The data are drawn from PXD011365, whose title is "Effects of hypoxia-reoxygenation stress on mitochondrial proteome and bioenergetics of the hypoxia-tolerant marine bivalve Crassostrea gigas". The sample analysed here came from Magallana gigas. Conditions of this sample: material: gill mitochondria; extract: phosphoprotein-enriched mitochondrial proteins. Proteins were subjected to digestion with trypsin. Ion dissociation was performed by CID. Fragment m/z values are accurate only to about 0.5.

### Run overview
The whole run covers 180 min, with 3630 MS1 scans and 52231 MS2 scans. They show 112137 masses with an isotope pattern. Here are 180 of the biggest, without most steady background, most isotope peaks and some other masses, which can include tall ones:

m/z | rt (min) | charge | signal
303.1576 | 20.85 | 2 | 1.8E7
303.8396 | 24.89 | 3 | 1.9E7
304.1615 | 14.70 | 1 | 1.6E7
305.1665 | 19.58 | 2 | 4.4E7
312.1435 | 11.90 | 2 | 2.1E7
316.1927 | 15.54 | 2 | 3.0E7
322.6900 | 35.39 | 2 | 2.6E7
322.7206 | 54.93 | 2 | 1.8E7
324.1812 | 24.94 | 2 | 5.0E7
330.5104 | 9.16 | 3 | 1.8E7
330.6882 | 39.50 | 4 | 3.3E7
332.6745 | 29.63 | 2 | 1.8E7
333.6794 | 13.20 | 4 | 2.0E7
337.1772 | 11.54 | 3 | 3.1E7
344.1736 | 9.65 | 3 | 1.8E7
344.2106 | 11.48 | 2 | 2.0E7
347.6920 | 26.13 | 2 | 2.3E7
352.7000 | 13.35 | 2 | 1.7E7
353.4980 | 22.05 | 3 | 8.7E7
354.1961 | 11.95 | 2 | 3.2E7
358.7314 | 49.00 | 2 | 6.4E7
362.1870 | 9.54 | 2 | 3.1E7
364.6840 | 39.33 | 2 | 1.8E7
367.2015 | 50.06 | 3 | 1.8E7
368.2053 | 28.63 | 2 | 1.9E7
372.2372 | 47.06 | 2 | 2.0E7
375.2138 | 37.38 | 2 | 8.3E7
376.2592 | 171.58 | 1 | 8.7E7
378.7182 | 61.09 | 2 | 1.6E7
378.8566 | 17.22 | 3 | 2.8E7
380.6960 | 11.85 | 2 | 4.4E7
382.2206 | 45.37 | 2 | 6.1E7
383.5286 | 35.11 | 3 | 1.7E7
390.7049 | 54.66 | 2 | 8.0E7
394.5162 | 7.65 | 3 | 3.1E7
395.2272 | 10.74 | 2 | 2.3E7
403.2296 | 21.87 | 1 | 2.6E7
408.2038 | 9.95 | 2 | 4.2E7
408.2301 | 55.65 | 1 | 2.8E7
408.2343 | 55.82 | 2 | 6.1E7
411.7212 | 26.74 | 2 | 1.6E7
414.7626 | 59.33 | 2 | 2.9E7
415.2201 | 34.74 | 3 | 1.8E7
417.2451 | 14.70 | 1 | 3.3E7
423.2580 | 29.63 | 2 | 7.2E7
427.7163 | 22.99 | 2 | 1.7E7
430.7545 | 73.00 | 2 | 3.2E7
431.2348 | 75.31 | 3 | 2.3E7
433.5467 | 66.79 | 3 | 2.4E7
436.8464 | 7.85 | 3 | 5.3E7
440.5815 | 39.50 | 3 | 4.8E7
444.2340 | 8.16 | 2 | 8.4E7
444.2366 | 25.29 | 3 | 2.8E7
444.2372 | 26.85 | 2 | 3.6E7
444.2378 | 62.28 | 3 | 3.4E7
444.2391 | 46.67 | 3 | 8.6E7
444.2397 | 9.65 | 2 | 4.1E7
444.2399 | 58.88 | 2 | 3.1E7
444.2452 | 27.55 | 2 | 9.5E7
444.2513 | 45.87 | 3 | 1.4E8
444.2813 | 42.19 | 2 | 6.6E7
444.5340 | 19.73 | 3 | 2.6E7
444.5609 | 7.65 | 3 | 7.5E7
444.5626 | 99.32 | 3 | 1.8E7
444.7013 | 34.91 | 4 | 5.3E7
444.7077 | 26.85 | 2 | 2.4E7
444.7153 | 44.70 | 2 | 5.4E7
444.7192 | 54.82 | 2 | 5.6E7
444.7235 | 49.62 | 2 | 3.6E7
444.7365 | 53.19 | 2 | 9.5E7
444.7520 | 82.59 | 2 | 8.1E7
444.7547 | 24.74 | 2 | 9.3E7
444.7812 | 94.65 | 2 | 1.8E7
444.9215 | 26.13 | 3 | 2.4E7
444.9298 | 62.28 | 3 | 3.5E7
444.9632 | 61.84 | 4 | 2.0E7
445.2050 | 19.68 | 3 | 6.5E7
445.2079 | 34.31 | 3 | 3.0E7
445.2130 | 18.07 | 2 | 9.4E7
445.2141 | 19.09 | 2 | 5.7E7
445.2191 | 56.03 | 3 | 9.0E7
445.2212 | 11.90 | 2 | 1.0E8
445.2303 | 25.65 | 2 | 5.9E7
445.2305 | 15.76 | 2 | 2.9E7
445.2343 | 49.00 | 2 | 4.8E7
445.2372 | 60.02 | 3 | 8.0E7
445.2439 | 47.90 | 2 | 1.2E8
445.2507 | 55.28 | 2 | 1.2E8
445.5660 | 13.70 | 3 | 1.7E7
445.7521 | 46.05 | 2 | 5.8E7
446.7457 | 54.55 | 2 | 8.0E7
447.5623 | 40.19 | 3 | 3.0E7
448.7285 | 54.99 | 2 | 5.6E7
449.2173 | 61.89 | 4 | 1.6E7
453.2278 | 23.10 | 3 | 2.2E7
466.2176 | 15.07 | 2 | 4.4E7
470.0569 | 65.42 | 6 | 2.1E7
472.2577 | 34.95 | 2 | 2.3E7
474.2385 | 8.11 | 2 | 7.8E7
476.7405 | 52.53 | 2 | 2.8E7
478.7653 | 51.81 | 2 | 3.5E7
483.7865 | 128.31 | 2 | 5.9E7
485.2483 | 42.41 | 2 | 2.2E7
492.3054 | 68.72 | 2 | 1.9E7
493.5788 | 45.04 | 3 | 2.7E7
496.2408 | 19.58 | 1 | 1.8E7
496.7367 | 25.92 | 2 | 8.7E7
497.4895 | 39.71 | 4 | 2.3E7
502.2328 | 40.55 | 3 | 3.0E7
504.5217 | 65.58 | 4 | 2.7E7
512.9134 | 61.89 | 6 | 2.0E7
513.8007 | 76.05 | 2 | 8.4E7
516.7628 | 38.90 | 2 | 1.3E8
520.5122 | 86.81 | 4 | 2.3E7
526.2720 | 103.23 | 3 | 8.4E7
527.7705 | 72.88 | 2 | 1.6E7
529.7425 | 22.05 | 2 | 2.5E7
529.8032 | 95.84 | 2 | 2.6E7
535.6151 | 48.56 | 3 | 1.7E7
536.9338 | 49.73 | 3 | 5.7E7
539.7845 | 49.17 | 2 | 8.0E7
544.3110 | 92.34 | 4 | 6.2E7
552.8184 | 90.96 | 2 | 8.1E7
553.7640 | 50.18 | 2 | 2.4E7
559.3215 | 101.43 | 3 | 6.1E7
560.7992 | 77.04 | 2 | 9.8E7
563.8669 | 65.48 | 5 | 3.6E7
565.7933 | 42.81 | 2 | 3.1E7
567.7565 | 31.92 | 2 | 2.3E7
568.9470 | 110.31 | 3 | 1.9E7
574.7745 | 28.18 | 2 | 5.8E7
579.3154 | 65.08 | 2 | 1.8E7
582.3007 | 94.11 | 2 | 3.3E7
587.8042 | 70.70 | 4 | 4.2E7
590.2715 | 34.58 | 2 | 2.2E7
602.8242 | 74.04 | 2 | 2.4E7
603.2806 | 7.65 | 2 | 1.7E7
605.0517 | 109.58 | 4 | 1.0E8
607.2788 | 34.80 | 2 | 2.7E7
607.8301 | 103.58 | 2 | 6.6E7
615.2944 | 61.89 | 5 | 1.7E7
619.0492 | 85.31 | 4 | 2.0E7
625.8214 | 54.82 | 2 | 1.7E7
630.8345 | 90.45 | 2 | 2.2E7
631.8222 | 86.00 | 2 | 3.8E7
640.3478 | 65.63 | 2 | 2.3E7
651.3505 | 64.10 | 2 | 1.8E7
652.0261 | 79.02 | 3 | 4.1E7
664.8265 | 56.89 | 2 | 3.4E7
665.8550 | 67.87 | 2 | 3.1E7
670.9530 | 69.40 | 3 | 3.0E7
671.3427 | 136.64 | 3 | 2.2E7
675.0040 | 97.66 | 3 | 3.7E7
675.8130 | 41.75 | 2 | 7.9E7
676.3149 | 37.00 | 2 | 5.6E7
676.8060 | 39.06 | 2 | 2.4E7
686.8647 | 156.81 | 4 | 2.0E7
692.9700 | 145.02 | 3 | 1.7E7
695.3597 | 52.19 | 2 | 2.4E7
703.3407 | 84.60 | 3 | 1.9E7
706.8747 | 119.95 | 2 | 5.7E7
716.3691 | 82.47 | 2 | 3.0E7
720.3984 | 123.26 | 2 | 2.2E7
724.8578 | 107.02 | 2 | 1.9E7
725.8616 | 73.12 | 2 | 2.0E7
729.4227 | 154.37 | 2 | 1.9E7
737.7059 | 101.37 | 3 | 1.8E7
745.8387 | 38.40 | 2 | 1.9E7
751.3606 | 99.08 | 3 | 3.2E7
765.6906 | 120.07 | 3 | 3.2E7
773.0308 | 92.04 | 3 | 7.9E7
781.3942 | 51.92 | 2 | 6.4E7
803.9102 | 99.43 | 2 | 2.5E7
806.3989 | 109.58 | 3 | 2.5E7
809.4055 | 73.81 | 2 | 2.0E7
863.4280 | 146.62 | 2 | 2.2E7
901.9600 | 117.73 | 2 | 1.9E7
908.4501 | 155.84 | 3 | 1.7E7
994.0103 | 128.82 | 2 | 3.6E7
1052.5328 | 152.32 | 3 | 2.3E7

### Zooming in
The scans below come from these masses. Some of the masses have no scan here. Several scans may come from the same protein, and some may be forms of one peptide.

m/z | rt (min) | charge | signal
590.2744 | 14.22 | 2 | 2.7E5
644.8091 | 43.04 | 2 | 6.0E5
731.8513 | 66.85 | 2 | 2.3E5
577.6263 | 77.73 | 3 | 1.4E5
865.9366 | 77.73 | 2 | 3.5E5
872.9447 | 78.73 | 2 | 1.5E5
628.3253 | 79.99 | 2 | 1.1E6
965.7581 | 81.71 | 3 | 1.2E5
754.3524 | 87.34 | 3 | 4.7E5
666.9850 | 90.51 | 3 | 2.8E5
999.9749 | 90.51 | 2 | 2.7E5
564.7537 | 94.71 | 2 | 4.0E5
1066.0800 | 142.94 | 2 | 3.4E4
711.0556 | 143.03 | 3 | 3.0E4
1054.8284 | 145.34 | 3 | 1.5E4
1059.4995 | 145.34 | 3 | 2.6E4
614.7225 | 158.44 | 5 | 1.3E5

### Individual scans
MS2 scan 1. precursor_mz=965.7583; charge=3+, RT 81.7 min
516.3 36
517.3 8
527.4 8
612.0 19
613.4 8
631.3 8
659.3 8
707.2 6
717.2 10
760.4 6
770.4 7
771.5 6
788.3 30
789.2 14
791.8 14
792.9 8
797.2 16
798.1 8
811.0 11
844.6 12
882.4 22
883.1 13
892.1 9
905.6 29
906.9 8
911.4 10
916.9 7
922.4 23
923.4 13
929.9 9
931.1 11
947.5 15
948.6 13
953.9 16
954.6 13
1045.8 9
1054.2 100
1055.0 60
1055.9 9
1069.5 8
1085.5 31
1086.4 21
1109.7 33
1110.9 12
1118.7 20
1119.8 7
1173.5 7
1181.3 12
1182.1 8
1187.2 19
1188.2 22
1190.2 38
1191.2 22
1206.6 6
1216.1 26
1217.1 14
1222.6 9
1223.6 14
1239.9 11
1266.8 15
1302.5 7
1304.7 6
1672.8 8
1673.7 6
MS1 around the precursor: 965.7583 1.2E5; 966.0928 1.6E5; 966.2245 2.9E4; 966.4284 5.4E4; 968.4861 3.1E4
Fragment assignments: nothing assigned
Interpretation: no confident match

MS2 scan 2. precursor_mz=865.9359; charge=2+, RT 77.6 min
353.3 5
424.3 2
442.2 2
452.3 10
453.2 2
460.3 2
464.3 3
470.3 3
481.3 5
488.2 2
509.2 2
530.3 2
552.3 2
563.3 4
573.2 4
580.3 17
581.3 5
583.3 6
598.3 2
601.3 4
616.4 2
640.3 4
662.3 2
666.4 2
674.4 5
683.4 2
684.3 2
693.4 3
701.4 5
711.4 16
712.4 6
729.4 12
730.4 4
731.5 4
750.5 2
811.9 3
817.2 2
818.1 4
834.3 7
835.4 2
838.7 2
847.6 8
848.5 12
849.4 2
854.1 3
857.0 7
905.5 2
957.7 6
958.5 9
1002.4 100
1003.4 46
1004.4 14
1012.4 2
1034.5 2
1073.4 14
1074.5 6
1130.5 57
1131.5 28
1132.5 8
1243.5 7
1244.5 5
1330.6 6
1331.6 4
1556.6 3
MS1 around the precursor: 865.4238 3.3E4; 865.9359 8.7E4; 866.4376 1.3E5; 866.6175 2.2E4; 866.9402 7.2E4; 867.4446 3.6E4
Fragment assignments:
y(5) 530.3
y(7) 674.4
y(8) 834.3
y(9) 905.5
y(10) 1002.4
y(11) 1073.4
y(12) 1130.5
y(13) 1243.5
y(14) 1330.6
b(5) 488.2
b(6) 601.3
b(8) 729.4
b(17) 1556.6
y(8)-NH3 817.2
b(5)-H2O 470.3
b(6)-H2O 583.3
b(7)-H2O 640.3
b(8)-H2O 711.4
a(5) 460.3
a(6) 573.2
a(8) 701.4
parent-H2O^2 857.0
b(8)-H2O iso1 712.4
b(8) iso1 730.4
y(8) iso1 835.4
y(10) iso1 1003.4
y(11) iso1 1074.5
y(12) iso1 1131.5
y(13) iso1 1244.5
y(14) iso1 1331.6
Interpretation: LGVMSIGAPAC(cam)GSNAAVR
Match probability: 0.99

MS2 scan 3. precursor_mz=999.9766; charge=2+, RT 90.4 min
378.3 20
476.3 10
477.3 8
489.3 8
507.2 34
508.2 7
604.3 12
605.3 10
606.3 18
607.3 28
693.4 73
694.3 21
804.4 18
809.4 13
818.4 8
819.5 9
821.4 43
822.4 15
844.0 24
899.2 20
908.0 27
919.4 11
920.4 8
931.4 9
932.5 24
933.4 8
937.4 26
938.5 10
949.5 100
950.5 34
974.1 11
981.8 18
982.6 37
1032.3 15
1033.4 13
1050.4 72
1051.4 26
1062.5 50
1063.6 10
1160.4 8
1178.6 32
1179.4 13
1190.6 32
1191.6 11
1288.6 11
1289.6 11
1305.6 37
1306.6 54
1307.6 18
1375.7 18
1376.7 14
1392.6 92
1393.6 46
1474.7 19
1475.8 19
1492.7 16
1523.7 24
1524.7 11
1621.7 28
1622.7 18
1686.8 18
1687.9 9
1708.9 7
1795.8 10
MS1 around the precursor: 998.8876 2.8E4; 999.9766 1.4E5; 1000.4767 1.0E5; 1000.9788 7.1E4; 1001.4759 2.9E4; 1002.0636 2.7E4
Fragment assignments:
y(4) 378.3
y(5) 507.2
y(6) 606.3
y(7) 693.4
y(8) 821.4
y(9) 949.5
y(10) 1062.5
y(11) 1190.6
y(12) 1305.6
y(13) 1392.6
y(14) 1523.7
y(15) 1686.8
y(15)^2 844.0
y(16)^2 908.0
b(4) 476.3
b(5) 607.3
b(6) 694.3
b(7) 809.4
b(8) 937.4
b(9) 1050.4
b(10) 1178.6
b(11) 1306.6
b(13) 1492.7
b(14) 1621.7
b(15) 1708.9
b(16) 1795.8
y(5)-H2O 489.3
y(8)-NH3 804.4
y(9)-H2O 931.4
y(9)-NH3 932.5
b(8)-H2O 919.4
b(11)-NH3 1289.6
b(13)-H2O 1474.7
b(11)-H2O or y(12)-NH3 1288.6
b(12)-H2O or y(13)-NH3 1375.7
y(5) iso1 508.2
y(8) iso1 822.4
y(9)-NH3 iso1 933.4
b(8) iso1 938.5
y(9) iso1 950.5
b(9) iso1 1051.4
y(10) iso1 1063.6
b(10) iso1 1179.4
y(11) iso1 1191.6
b(11) iso1 1307.6
b(13)-H2O iso1 1475.8
y(14) iso1 1524.7
b(14) iso1 1622.7
y(15) iso1 1687.9
Interpretation: ALQYMSDQIQQSVESSGK
Match probability: 0.99

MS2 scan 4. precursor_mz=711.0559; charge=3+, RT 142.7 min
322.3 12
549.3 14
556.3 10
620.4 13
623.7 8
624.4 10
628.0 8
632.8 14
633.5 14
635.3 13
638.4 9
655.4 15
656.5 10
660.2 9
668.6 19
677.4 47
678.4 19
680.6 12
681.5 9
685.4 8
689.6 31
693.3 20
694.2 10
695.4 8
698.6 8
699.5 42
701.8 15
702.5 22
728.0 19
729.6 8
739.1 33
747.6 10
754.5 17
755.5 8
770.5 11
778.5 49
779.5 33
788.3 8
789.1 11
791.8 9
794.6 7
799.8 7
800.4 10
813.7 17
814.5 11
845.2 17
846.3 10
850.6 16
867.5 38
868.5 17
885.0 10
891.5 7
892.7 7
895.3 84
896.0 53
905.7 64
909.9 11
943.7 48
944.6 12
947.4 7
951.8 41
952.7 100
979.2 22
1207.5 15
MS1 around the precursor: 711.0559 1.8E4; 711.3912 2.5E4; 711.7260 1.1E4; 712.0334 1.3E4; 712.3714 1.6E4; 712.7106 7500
Fragment assignments:
y(2) 322.3
y(4) 549.3
y(5) 620.4
y(6) 677.4
y(7) 778.5
y(8) 891.5
y(12) 1207.5
y(13)^2 632.8
y(14)^2 689.6
y(15)^2 739.1
y(17)^2 845.2
y(19)^2 952.7
b(5) 556.3
b(6) 655.4
b(7) 754.5
b(8) 867.5
b(15)^2 728.0
b(19)^2 905.7
b(20)^2 979.2
y(19)-H2O^2 943.7
b(6)-NH3 638.4
b(8)-NH3 850.6
b(14)-H2O^2 668.6
b(16)-H2O^2 747.6
y(6) iso1 678.4
b(7) iso1 755.5
b(8) iso1 868.5
Interpretation: NITNLVVIGGDGSLTGANLFR
Match probability: 0.99

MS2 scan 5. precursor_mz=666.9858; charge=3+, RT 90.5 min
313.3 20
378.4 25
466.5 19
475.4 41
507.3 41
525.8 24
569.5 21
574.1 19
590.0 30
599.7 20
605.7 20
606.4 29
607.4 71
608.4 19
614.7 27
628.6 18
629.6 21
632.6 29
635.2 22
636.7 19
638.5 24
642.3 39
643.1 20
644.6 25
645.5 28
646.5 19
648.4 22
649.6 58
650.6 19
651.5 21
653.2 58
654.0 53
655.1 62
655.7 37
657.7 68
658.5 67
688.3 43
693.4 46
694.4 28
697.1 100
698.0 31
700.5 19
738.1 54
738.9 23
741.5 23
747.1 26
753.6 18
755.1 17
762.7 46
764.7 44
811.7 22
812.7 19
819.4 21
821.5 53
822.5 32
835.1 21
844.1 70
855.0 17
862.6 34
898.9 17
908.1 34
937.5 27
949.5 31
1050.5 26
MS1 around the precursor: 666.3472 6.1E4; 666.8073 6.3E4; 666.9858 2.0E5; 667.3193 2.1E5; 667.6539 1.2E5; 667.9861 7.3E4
The same neutral mass as scan 3, at another charge and at about the same time. Recurring here: scan 3's y(4), y(5), y(6), y(7), y(8), y(9), y(15)^2 and y(16)^2.
Fragment assignments:
y(4) 378.4
y(5) 507.3
y(6) 606.4
y(7) 693.4
y(8) 821.5
y(9) 949.5
y(9)^2 475.4
y(13)^2 697.1
y(14)^2 762.7
y(15)^2 844.1
y(16)^2 908.1
b(3) 313.3
b(5) 607.4
b(8) 937.5
b(9) 1050.5
b(9)^2 525.8
b(10)^2 590.0
b(13)^2 747.1
b(14)^2 811.7
b(15)^2 855.0
y(15)-H2O^2 835.1
b(13)-H2O^2 738.1
b(5) iso1 608.4
y(8) iso1 822.5
Interpretation: ALQYMSDQIQQSVESSGK
Match probability: 0.99

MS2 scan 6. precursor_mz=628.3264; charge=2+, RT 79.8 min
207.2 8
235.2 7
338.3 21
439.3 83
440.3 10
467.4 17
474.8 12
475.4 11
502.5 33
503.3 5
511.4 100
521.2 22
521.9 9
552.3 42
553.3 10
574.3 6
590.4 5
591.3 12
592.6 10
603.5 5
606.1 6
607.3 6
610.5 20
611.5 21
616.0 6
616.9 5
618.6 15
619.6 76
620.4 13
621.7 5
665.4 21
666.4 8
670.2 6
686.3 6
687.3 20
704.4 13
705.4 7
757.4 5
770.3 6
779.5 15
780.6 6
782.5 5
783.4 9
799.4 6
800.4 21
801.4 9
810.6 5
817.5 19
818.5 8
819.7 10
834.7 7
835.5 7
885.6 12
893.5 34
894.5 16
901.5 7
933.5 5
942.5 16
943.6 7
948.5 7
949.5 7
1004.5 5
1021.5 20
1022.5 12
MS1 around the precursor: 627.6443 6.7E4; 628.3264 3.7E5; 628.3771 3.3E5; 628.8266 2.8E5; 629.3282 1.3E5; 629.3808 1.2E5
Fragment assignments:
y(2) 338.3
y(3) 439.3
y(4) 552.3
y(5) 665.4
y(6) 779.5
y(7) 893.5
y(8) 1021.5
y(8)^2 511.4
b(2) 235.2
b(5) 591.3
b(6) 704.4
b(7) 817.5
y(8)-NH3 1004.5
y(8)-H2O^2 502.5
b(5)-NH3 574.3
b(6)-H2O 686.3
b(6)-NH3 687.3
b(7)-H2O 799.4
b(7)-NH3 800.4
b(8)-NH3 901.5
a(2) 207.2
parent-H2O^2 619.6
y(3) iso1 440.3
y(4) iso1 553.3
y(5) iso1 666.4
b(6) iso1 705.4
y(6) iso1 780.6
b(7)-NH3 iso1 801.4
b(7) iso1 818.5
y(7) iso1 894.5
y(8) iso1 1022.5
Interpretation: SFQNNLLTYR
Match probability: 0.99

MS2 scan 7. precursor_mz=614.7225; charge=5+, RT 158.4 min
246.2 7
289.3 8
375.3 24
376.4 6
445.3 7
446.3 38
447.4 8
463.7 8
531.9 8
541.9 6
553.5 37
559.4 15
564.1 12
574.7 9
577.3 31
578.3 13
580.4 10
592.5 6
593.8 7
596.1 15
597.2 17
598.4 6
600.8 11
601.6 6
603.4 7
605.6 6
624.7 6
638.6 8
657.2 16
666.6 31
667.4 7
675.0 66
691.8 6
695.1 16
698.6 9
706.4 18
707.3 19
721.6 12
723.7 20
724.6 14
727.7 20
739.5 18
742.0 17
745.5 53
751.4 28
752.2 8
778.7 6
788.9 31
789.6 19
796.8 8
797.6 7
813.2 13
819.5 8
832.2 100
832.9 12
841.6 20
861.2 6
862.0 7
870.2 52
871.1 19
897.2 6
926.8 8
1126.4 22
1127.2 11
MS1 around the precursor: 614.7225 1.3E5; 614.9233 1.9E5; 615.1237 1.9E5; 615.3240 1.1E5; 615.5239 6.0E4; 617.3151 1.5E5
Fragment assignments:
y(2) 246.2
y(3) 375.3
y(4) 446.3
y(5) 577.3
y(5)^2 289.3
y(6) 706.4
y(7) 819.5
y(12)^2 675.0
y(13)^2 739.5
y(14)^2 813.2
y(15)^2 841.6
y(16)^2 870.2
y(16)^3 580.4
y(17)^2 926.8
b(10)^2 553.5
b(12)^2 666.6
b(13)^2 695.1
b(14)^2 723.7
b(17)^2 897.2
b(19)^3 698.6
b(20)^3 727.7
b(21)^2 1126.4
b(21)^3 751.4
b(22)^3 788.9
b(23)^3 832.2
y(3) iso1 376.4
y(4) iso1 447.4
y(5) iso1 578.3
Interpretation: LKEHNISGLLIIGGFEAYHSALEMAEAR
Match probability: 0.99

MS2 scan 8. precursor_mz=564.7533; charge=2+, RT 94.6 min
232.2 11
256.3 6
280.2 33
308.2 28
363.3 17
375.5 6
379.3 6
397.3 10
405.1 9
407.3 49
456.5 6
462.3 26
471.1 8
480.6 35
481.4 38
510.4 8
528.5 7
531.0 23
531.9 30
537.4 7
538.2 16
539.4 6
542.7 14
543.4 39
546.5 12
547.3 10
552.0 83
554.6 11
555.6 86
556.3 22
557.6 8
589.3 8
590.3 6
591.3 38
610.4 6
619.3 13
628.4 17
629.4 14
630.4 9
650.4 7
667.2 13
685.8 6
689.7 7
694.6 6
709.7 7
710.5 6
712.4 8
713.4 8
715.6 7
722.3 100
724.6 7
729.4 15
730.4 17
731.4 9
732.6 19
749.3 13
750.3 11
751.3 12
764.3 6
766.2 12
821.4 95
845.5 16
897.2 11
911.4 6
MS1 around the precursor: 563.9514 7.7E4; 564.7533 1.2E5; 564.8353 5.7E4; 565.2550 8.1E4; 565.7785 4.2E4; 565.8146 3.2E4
Fragment assignments:
y(2) 232.2
y(3) 363.3
y(4) 462.3
y(5) 591.3
y(6) 722.3
y(7) 821.4
b(2) 308.2
b(3) 407.3
b(4) 538.2
b(5) 667.2
b(6) 766.2
a(2) 280.2
a(3) 379.3
parent-H2O^2 555.6
b(4) iso1 539.4
Interpretation: C(cam)FVMEVMGR
Match probability: 0.99

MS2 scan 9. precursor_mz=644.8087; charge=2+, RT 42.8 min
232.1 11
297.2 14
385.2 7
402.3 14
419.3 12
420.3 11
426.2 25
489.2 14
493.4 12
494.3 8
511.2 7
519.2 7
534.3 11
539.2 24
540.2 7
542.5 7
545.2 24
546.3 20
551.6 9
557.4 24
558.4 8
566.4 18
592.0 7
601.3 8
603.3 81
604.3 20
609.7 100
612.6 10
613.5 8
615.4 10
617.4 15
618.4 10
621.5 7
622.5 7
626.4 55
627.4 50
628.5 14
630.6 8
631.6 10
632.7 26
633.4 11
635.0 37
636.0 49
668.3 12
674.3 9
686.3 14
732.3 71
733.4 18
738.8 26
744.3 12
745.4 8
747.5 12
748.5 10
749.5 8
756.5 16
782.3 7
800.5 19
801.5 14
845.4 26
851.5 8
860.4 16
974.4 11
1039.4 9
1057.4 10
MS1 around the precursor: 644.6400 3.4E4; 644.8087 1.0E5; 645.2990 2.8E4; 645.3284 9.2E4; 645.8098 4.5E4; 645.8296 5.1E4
Fragment assignments:
y(2) 232.1
y(4) 402.3
y(5) 489.2
y(6) 546.3
y(7) 603.3
y(8) 732.3
y(9) 845.4
y(10) 974.4
b(5) 557.4
b(6) 686.3
b(11) 1057.4
y(4)-NH3 385.2
b(4)-H2O 426.2
b(5)-H2O 539.2
b(6)-H2O 668.3
b(8)-H2O 782.3
b(11)-H2O 1039.4
parent-H2O^2 636.0
b(5) iso1 558.4
y(7) iso1 604.3
y(8) iso1 733.4
Interpretation: EGQELEGGSGIGR
Match probability: 0.99

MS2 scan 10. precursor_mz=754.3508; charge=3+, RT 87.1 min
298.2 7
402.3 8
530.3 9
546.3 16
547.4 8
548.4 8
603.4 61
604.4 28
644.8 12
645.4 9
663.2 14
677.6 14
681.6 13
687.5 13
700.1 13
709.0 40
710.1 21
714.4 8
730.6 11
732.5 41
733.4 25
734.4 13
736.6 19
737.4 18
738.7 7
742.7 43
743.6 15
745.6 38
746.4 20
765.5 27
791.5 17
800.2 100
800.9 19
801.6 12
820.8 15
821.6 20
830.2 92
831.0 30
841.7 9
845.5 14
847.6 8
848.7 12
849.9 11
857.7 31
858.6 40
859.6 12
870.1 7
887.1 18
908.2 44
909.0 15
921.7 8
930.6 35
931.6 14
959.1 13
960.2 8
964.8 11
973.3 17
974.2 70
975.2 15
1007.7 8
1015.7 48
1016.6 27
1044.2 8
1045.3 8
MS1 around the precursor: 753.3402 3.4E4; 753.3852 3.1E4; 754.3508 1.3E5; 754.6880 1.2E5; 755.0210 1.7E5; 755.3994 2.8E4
Against scan 9, this peptide measures about 972.43 Da heavier. Shared peaks include that scan's y(4), y(6), y(7), y(8) and y(9).
Fragment assignments:
y(4) 402.3
y(6) 546.3
y(7) 603.4
y(8) 732.5
y(9) 845.5
y(16)^2 800.2
y(17)^2 857.7
y(18)^2 908.2
b(6) 663.2
b(13)^2 709.0
b(14)^2 765.5
b(15)^2 830.2
b(16)^2 858.6
b(17)^2 887.1
b(18)^2 930.6
b(19)^2 959.1
b(20)^2 1015.7
b(21)^2 1044.2
b(3)-H2O 298.2
b(5)-H2O 530.3
b(13)-H2O^2 700.1
b(18)-H2O^2 921.7
y(13)^2 or b(12)^2 644.8
b(9) or y(19)^2 973.3
y(7) iso1 604.4
y(8) iso1 733.4
Interpretation: DSIMTDPGREGQELEGGSGIGR
Match probability: 0.99

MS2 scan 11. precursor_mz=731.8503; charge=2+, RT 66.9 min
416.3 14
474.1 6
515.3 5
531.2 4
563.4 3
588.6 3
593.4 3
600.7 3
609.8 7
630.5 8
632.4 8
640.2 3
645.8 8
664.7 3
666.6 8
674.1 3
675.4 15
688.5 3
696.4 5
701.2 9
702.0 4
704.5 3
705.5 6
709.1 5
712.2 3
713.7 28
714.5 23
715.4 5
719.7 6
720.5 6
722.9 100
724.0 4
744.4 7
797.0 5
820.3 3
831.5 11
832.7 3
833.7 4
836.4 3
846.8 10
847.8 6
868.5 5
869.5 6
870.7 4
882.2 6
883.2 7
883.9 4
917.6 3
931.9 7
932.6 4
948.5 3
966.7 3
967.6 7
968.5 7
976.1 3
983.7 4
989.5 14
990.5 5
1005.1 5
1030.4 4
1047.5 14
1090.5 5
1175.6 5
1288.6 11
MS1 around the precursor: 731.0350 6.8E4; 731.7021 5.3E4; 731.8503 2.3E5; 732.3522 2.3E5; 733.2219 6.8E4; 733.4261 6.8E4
Fragment assignments:
y(3) 416.3
y(4) 515.3
y(5) 630.5
y(6) 744.4
y(7) 831.5
y(8) 932.6
y(9) 989.5
y(10) 1090.5
y(12)^2 675.4
b(4) 474.1
b(5) 531.2
b(6) 632.4
b(9) 948.5
b(10) 1047.5
b(11) 1175.6
b(12) 1288.6
b(7)-H2O 701.2
b(10)-NH3 1030.4
parent-H2O^2 722.9
b(7)-H2O iso1 702.0
y(7) iso1 832.7
y(9) iso1 990.5
Interpretation: (ac)-AMQTGTSNDVQLR
Match probability: 0.99

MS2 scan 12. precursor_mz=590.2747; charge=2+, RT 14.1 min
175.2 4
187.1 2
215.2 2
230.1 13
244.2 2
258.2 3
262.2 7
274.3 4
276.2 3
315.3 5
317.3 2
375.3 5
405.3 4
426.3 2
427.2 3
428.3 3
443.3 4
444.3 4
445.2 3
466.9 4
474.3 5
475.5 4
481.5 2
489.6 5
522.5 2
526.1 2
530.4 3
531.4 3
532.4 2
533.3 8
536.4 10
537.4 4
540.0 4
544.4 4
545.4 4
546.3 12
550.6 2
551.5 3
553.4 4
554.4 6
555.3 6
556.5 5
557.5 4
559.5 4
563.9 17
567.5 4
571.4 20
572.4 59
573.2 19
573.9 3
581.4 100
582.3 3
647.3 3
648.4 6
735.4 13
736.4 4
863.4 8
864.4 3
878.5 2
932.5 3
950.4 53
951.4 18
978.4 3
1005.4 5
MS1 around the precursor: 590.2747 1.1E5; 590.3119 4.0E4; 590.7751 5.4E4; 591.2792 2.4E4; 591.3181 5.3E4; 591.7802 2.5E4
Fragment assignments:
y(1) 175.2
y(2) 274.3
y(3) 405.3
y(4) 533.3
y(5) 648.4
y(6) 735.4
y(7) 863.4
y(8) 950.4
b(2) 230.1
b(4) 445.2
b(6) 647.3
b(9) 1005.4
y(8)-H2O 932.5
b(4)-H2O 427.2
b(4)-NH3 428.3
parent-H2O^2 581.4
y(6) iso1 736.4
y(7) iso1 864.4
y(8) iso1 951.4
Interpretation: TQSQSDQMVR
Match probability: 0.99

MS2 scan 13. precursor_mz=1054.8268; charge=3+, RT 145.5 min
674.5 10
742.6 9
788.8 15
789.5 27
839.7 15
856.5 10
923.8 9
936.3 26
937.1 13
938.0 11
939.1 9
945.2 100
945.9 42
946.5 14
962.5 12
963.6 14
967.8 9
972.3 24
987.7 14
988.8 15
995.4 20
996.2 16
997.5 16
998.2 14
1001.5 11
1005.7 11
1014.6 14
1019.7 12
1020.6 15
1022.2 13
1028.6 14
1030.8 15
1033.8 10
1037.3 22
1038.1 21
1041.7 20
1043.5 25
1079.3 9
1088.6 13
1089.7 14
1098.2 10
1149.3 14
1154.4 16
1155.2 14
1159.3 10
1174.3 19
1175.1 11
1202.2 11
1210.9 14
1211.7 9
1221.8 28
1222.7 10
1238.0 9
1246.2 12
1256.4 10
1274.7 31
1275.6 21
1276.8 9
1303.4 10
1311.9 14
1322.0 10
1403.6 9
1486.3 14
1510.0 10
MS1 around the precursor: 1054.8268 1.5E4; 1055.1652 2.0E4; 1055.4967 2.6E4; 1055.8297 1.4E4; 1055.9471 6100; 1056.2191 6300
Fragment assignments:
y(6) 674.5
y(7) 789.5
y(15)^2 839.7
y(17)^2 945.2
y(20)^2 1088.6
y(21)^2 1154.4
y(22)^2 1210.9
y(23)^2 1246.2
b(9) 856.5
b(10) 987.7
b(13) 1274.7
b(13) iso1 1275.6
Interpretation: MGAEAVLALMDATPNTPAC(cam)VC(cam)SLDGNQTVR
Match probability: 0.90

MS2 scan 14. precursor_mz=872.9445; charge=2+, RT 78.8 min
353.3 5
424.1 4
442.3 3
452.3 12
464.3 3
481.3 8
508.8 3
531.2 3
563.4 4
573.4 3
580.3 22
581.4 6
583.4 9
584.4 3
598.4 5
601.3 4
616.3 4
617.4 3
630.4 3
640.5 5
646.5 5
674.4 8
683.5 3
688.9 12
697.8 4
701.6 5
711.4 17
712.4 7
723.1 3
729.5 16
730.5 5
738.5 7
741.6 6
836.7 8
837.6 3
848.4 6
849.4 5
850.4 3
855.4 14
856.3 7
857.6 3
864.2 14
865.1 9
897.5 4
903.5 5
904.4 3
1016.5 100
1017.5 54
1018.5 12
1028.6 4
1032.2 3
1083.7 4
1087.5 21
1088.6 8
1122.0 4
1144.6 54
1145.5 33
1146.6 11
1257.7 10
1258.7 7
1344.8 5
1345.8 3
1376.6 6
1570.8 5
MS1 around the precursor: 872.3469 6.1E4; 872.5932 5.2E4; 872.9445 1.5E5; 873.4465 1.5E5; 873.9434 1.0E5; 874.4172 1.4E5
Relative to scan 2, this peptide measures about 14.02 Da heavier. Recurring here: scan 2's b(6), b(8) and y(7). Moved by the same mass: scan 2's b(17) to 1570.8, y(8) to 848.4, y(10) to 1016.5, y(11) to 1087.5, y(12) to 1144.6.
Fragment assignments:
y(7) 674.4
y(8) 848.4
y(10) 1016.5
y(10)^2 508.8
y(11) 1087.5
y(12) 1144.6
y(13) 1257.7
y(14) 1344.8
y(15)^2 738.5
b(6) 601.3
b(8) 729.5
b(10) 897.5
b(17) 1570.8
b(6)-H2O 583.4
b(7)-H2O 640.5
b(8)-H2O 711.4
a(6) 573.4
a(7) 630.4
parent-H2O^2 864.2
b(6)-H2O iso1 584.4
b(8) iso1 730.5
y(10) iso1 1017.5
y(11) iso1 1088.6
y(12) iso1 1145.5
y(13) iso1 1258.7
y(14) iso1 1345.8
Interpretation: LGVMSIGAPAC(pam)GSNAAVR
Match probability: 0.75

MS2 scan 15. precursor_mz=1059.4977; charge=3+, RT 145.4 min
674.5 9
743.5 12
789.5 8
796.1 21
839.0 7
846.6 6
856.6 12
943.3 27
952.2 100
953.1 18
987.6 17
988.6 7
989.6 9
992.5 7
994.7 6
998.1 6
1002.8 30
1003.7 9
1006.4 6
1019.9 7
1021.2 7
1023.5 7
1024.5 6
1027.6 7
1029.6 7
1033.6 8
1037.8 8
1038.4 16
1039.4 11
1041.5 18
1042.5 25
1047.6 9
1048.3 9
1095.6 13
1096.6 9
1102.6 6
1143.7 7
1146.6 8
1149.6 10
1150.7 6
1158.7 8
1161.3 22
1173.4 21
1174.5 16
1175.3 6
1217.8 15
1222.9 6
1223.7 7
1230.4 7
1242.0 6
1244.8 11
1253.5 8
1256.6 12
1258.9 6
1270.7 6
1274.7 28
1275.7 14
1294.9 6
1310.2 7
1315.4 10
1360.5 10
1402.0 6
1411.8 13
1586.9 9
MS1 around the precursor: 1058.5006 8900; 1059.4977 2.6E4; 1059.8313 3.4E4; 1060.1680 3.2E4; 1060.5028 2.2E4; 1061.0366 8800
Fragment assignments:
y(6) 674.5
y(7) 789.5
y(9) 989.6
y(10) 1149.6
y(14)^2 796.1
y(15)^2 846.6
y(17)^2 952.2
y(18)^2 1002.8
y(19)^2 1038.4
y(20)^2 1095.6
y(21)^2 1161.3
y(22)^2 1217.8
b(9) 856.6
b(10) 987.6
b(11) 1102.6
b(13) 1274.7
b(16) 1586.9
b(13)-H2O 1256.6
b(8) or b(15)^2 743.5
b(10) iso1 988.6
y(10) iso1 1150.7
b(13) iso1 1275.7
Interpretation: MGAEAVLALMDATPNTPAC(pam)VC(cam)SLDGNQTVR
Match probability: 0.35

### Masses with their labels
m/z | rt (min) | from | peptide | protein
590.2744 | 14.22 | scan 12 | TQSQSDQMVR | Golgin subfamily A member 5 (K1QB39)
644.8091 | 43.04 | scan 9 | EGQELEGGSGIGR | ATP-dependent 6-phosphofructokinase (A0A8W8NW87)
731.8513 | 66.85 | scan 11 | (ac)-AMQTGTSNDVQLR | ATP-dependent 6-phosphofructokinase (A0A8W8NW87)
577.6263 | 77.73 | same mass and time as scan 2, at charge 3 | LGVMSIGAPAC(cam)GSNAAVR | ATP-dependent 6-phosphofructokinase (A0A8W8NW87)
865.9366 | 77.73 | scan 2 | LGVMSIGAPAC(cam)GSNAAVR | ATP-dependent 6-phosphofructokinase (A0A8W8NW87)
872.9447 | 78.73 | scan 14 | LGVMSIGAPAC(pam)GSNAAVR (uncertain) | ATP-dependent 6-phosphofructokinase (A0A8W8NW87), if the peptide is right
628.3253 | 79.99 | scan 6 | SFQNNLLTYR | ATP-dependent 6-phosphofructokinase (A0A8W8NW87)
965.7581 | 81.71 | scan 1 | unknown | -
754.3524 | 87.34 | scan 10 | DSIMTDPGREGQELEGGSGIGR | ATP-dependent 6-phosphofructokinase (A0A8W8NW87)
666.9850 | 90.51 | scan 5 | ALQYMSDQIQQSVESSGK | ATP-dependent 6-phosphofructokinase (A0A8W8NW87)
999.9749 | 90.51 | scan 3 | ALQYMSDQIQQSVESSGK | ATP-dependent 6-phosphofructokinase (A0A8W8NW87)
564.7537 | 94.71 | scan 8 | C(cam)FVMEVMGR | ATP-dependent 6-phosphofructokinase (A0A8W8NW87)
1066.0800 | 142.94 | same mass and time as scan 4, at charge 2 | NITNLVVIGGDGSLTGANLFR | ATP-dependent 6-phosphofructokinase (A0A8W8NW87)
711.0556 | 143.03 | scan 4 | NITNLVVIGGDGSLTGANLFR | ATP-dependent 6-phosphofructokinase (A0A8W8NW87)
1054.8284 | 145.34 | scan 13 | MGAEAVLALMDATPNTPAC(cam)VC(cam)SLDGNQTVR | ATP-dependent 6-phosphofructokinase (A0A8W8NW87)
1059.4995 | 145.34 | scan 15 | MGAEAVLALMDATPNTPAC(pam)VC(cam)SLDGNQTVR (only a guess) | ATP-dependent 6-phosphofructokinase (A0A8W8NW87), if the peptide is right
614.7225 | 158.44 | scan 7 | LKEHNISGLLIIGGFEAYHSALEMAEAR | ATP-dependent 6-phosphofructokinase (A0A8W8NW87)

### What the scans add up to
- Scans 2, 3, 4, 5, 6, 7, 8, 9, 10, 11 and 13: 10 peptides of ATP-dependent 6-phosphofructokinase (A0A8W8NW87, Magallana gigas). These scans cover residues 2-14, 31-52, 145-165, 238-246, 352-381, 413-422, 447-464, 537-564 and 736-753 of its 832 residues. Scans 14 and 15 may belong here too.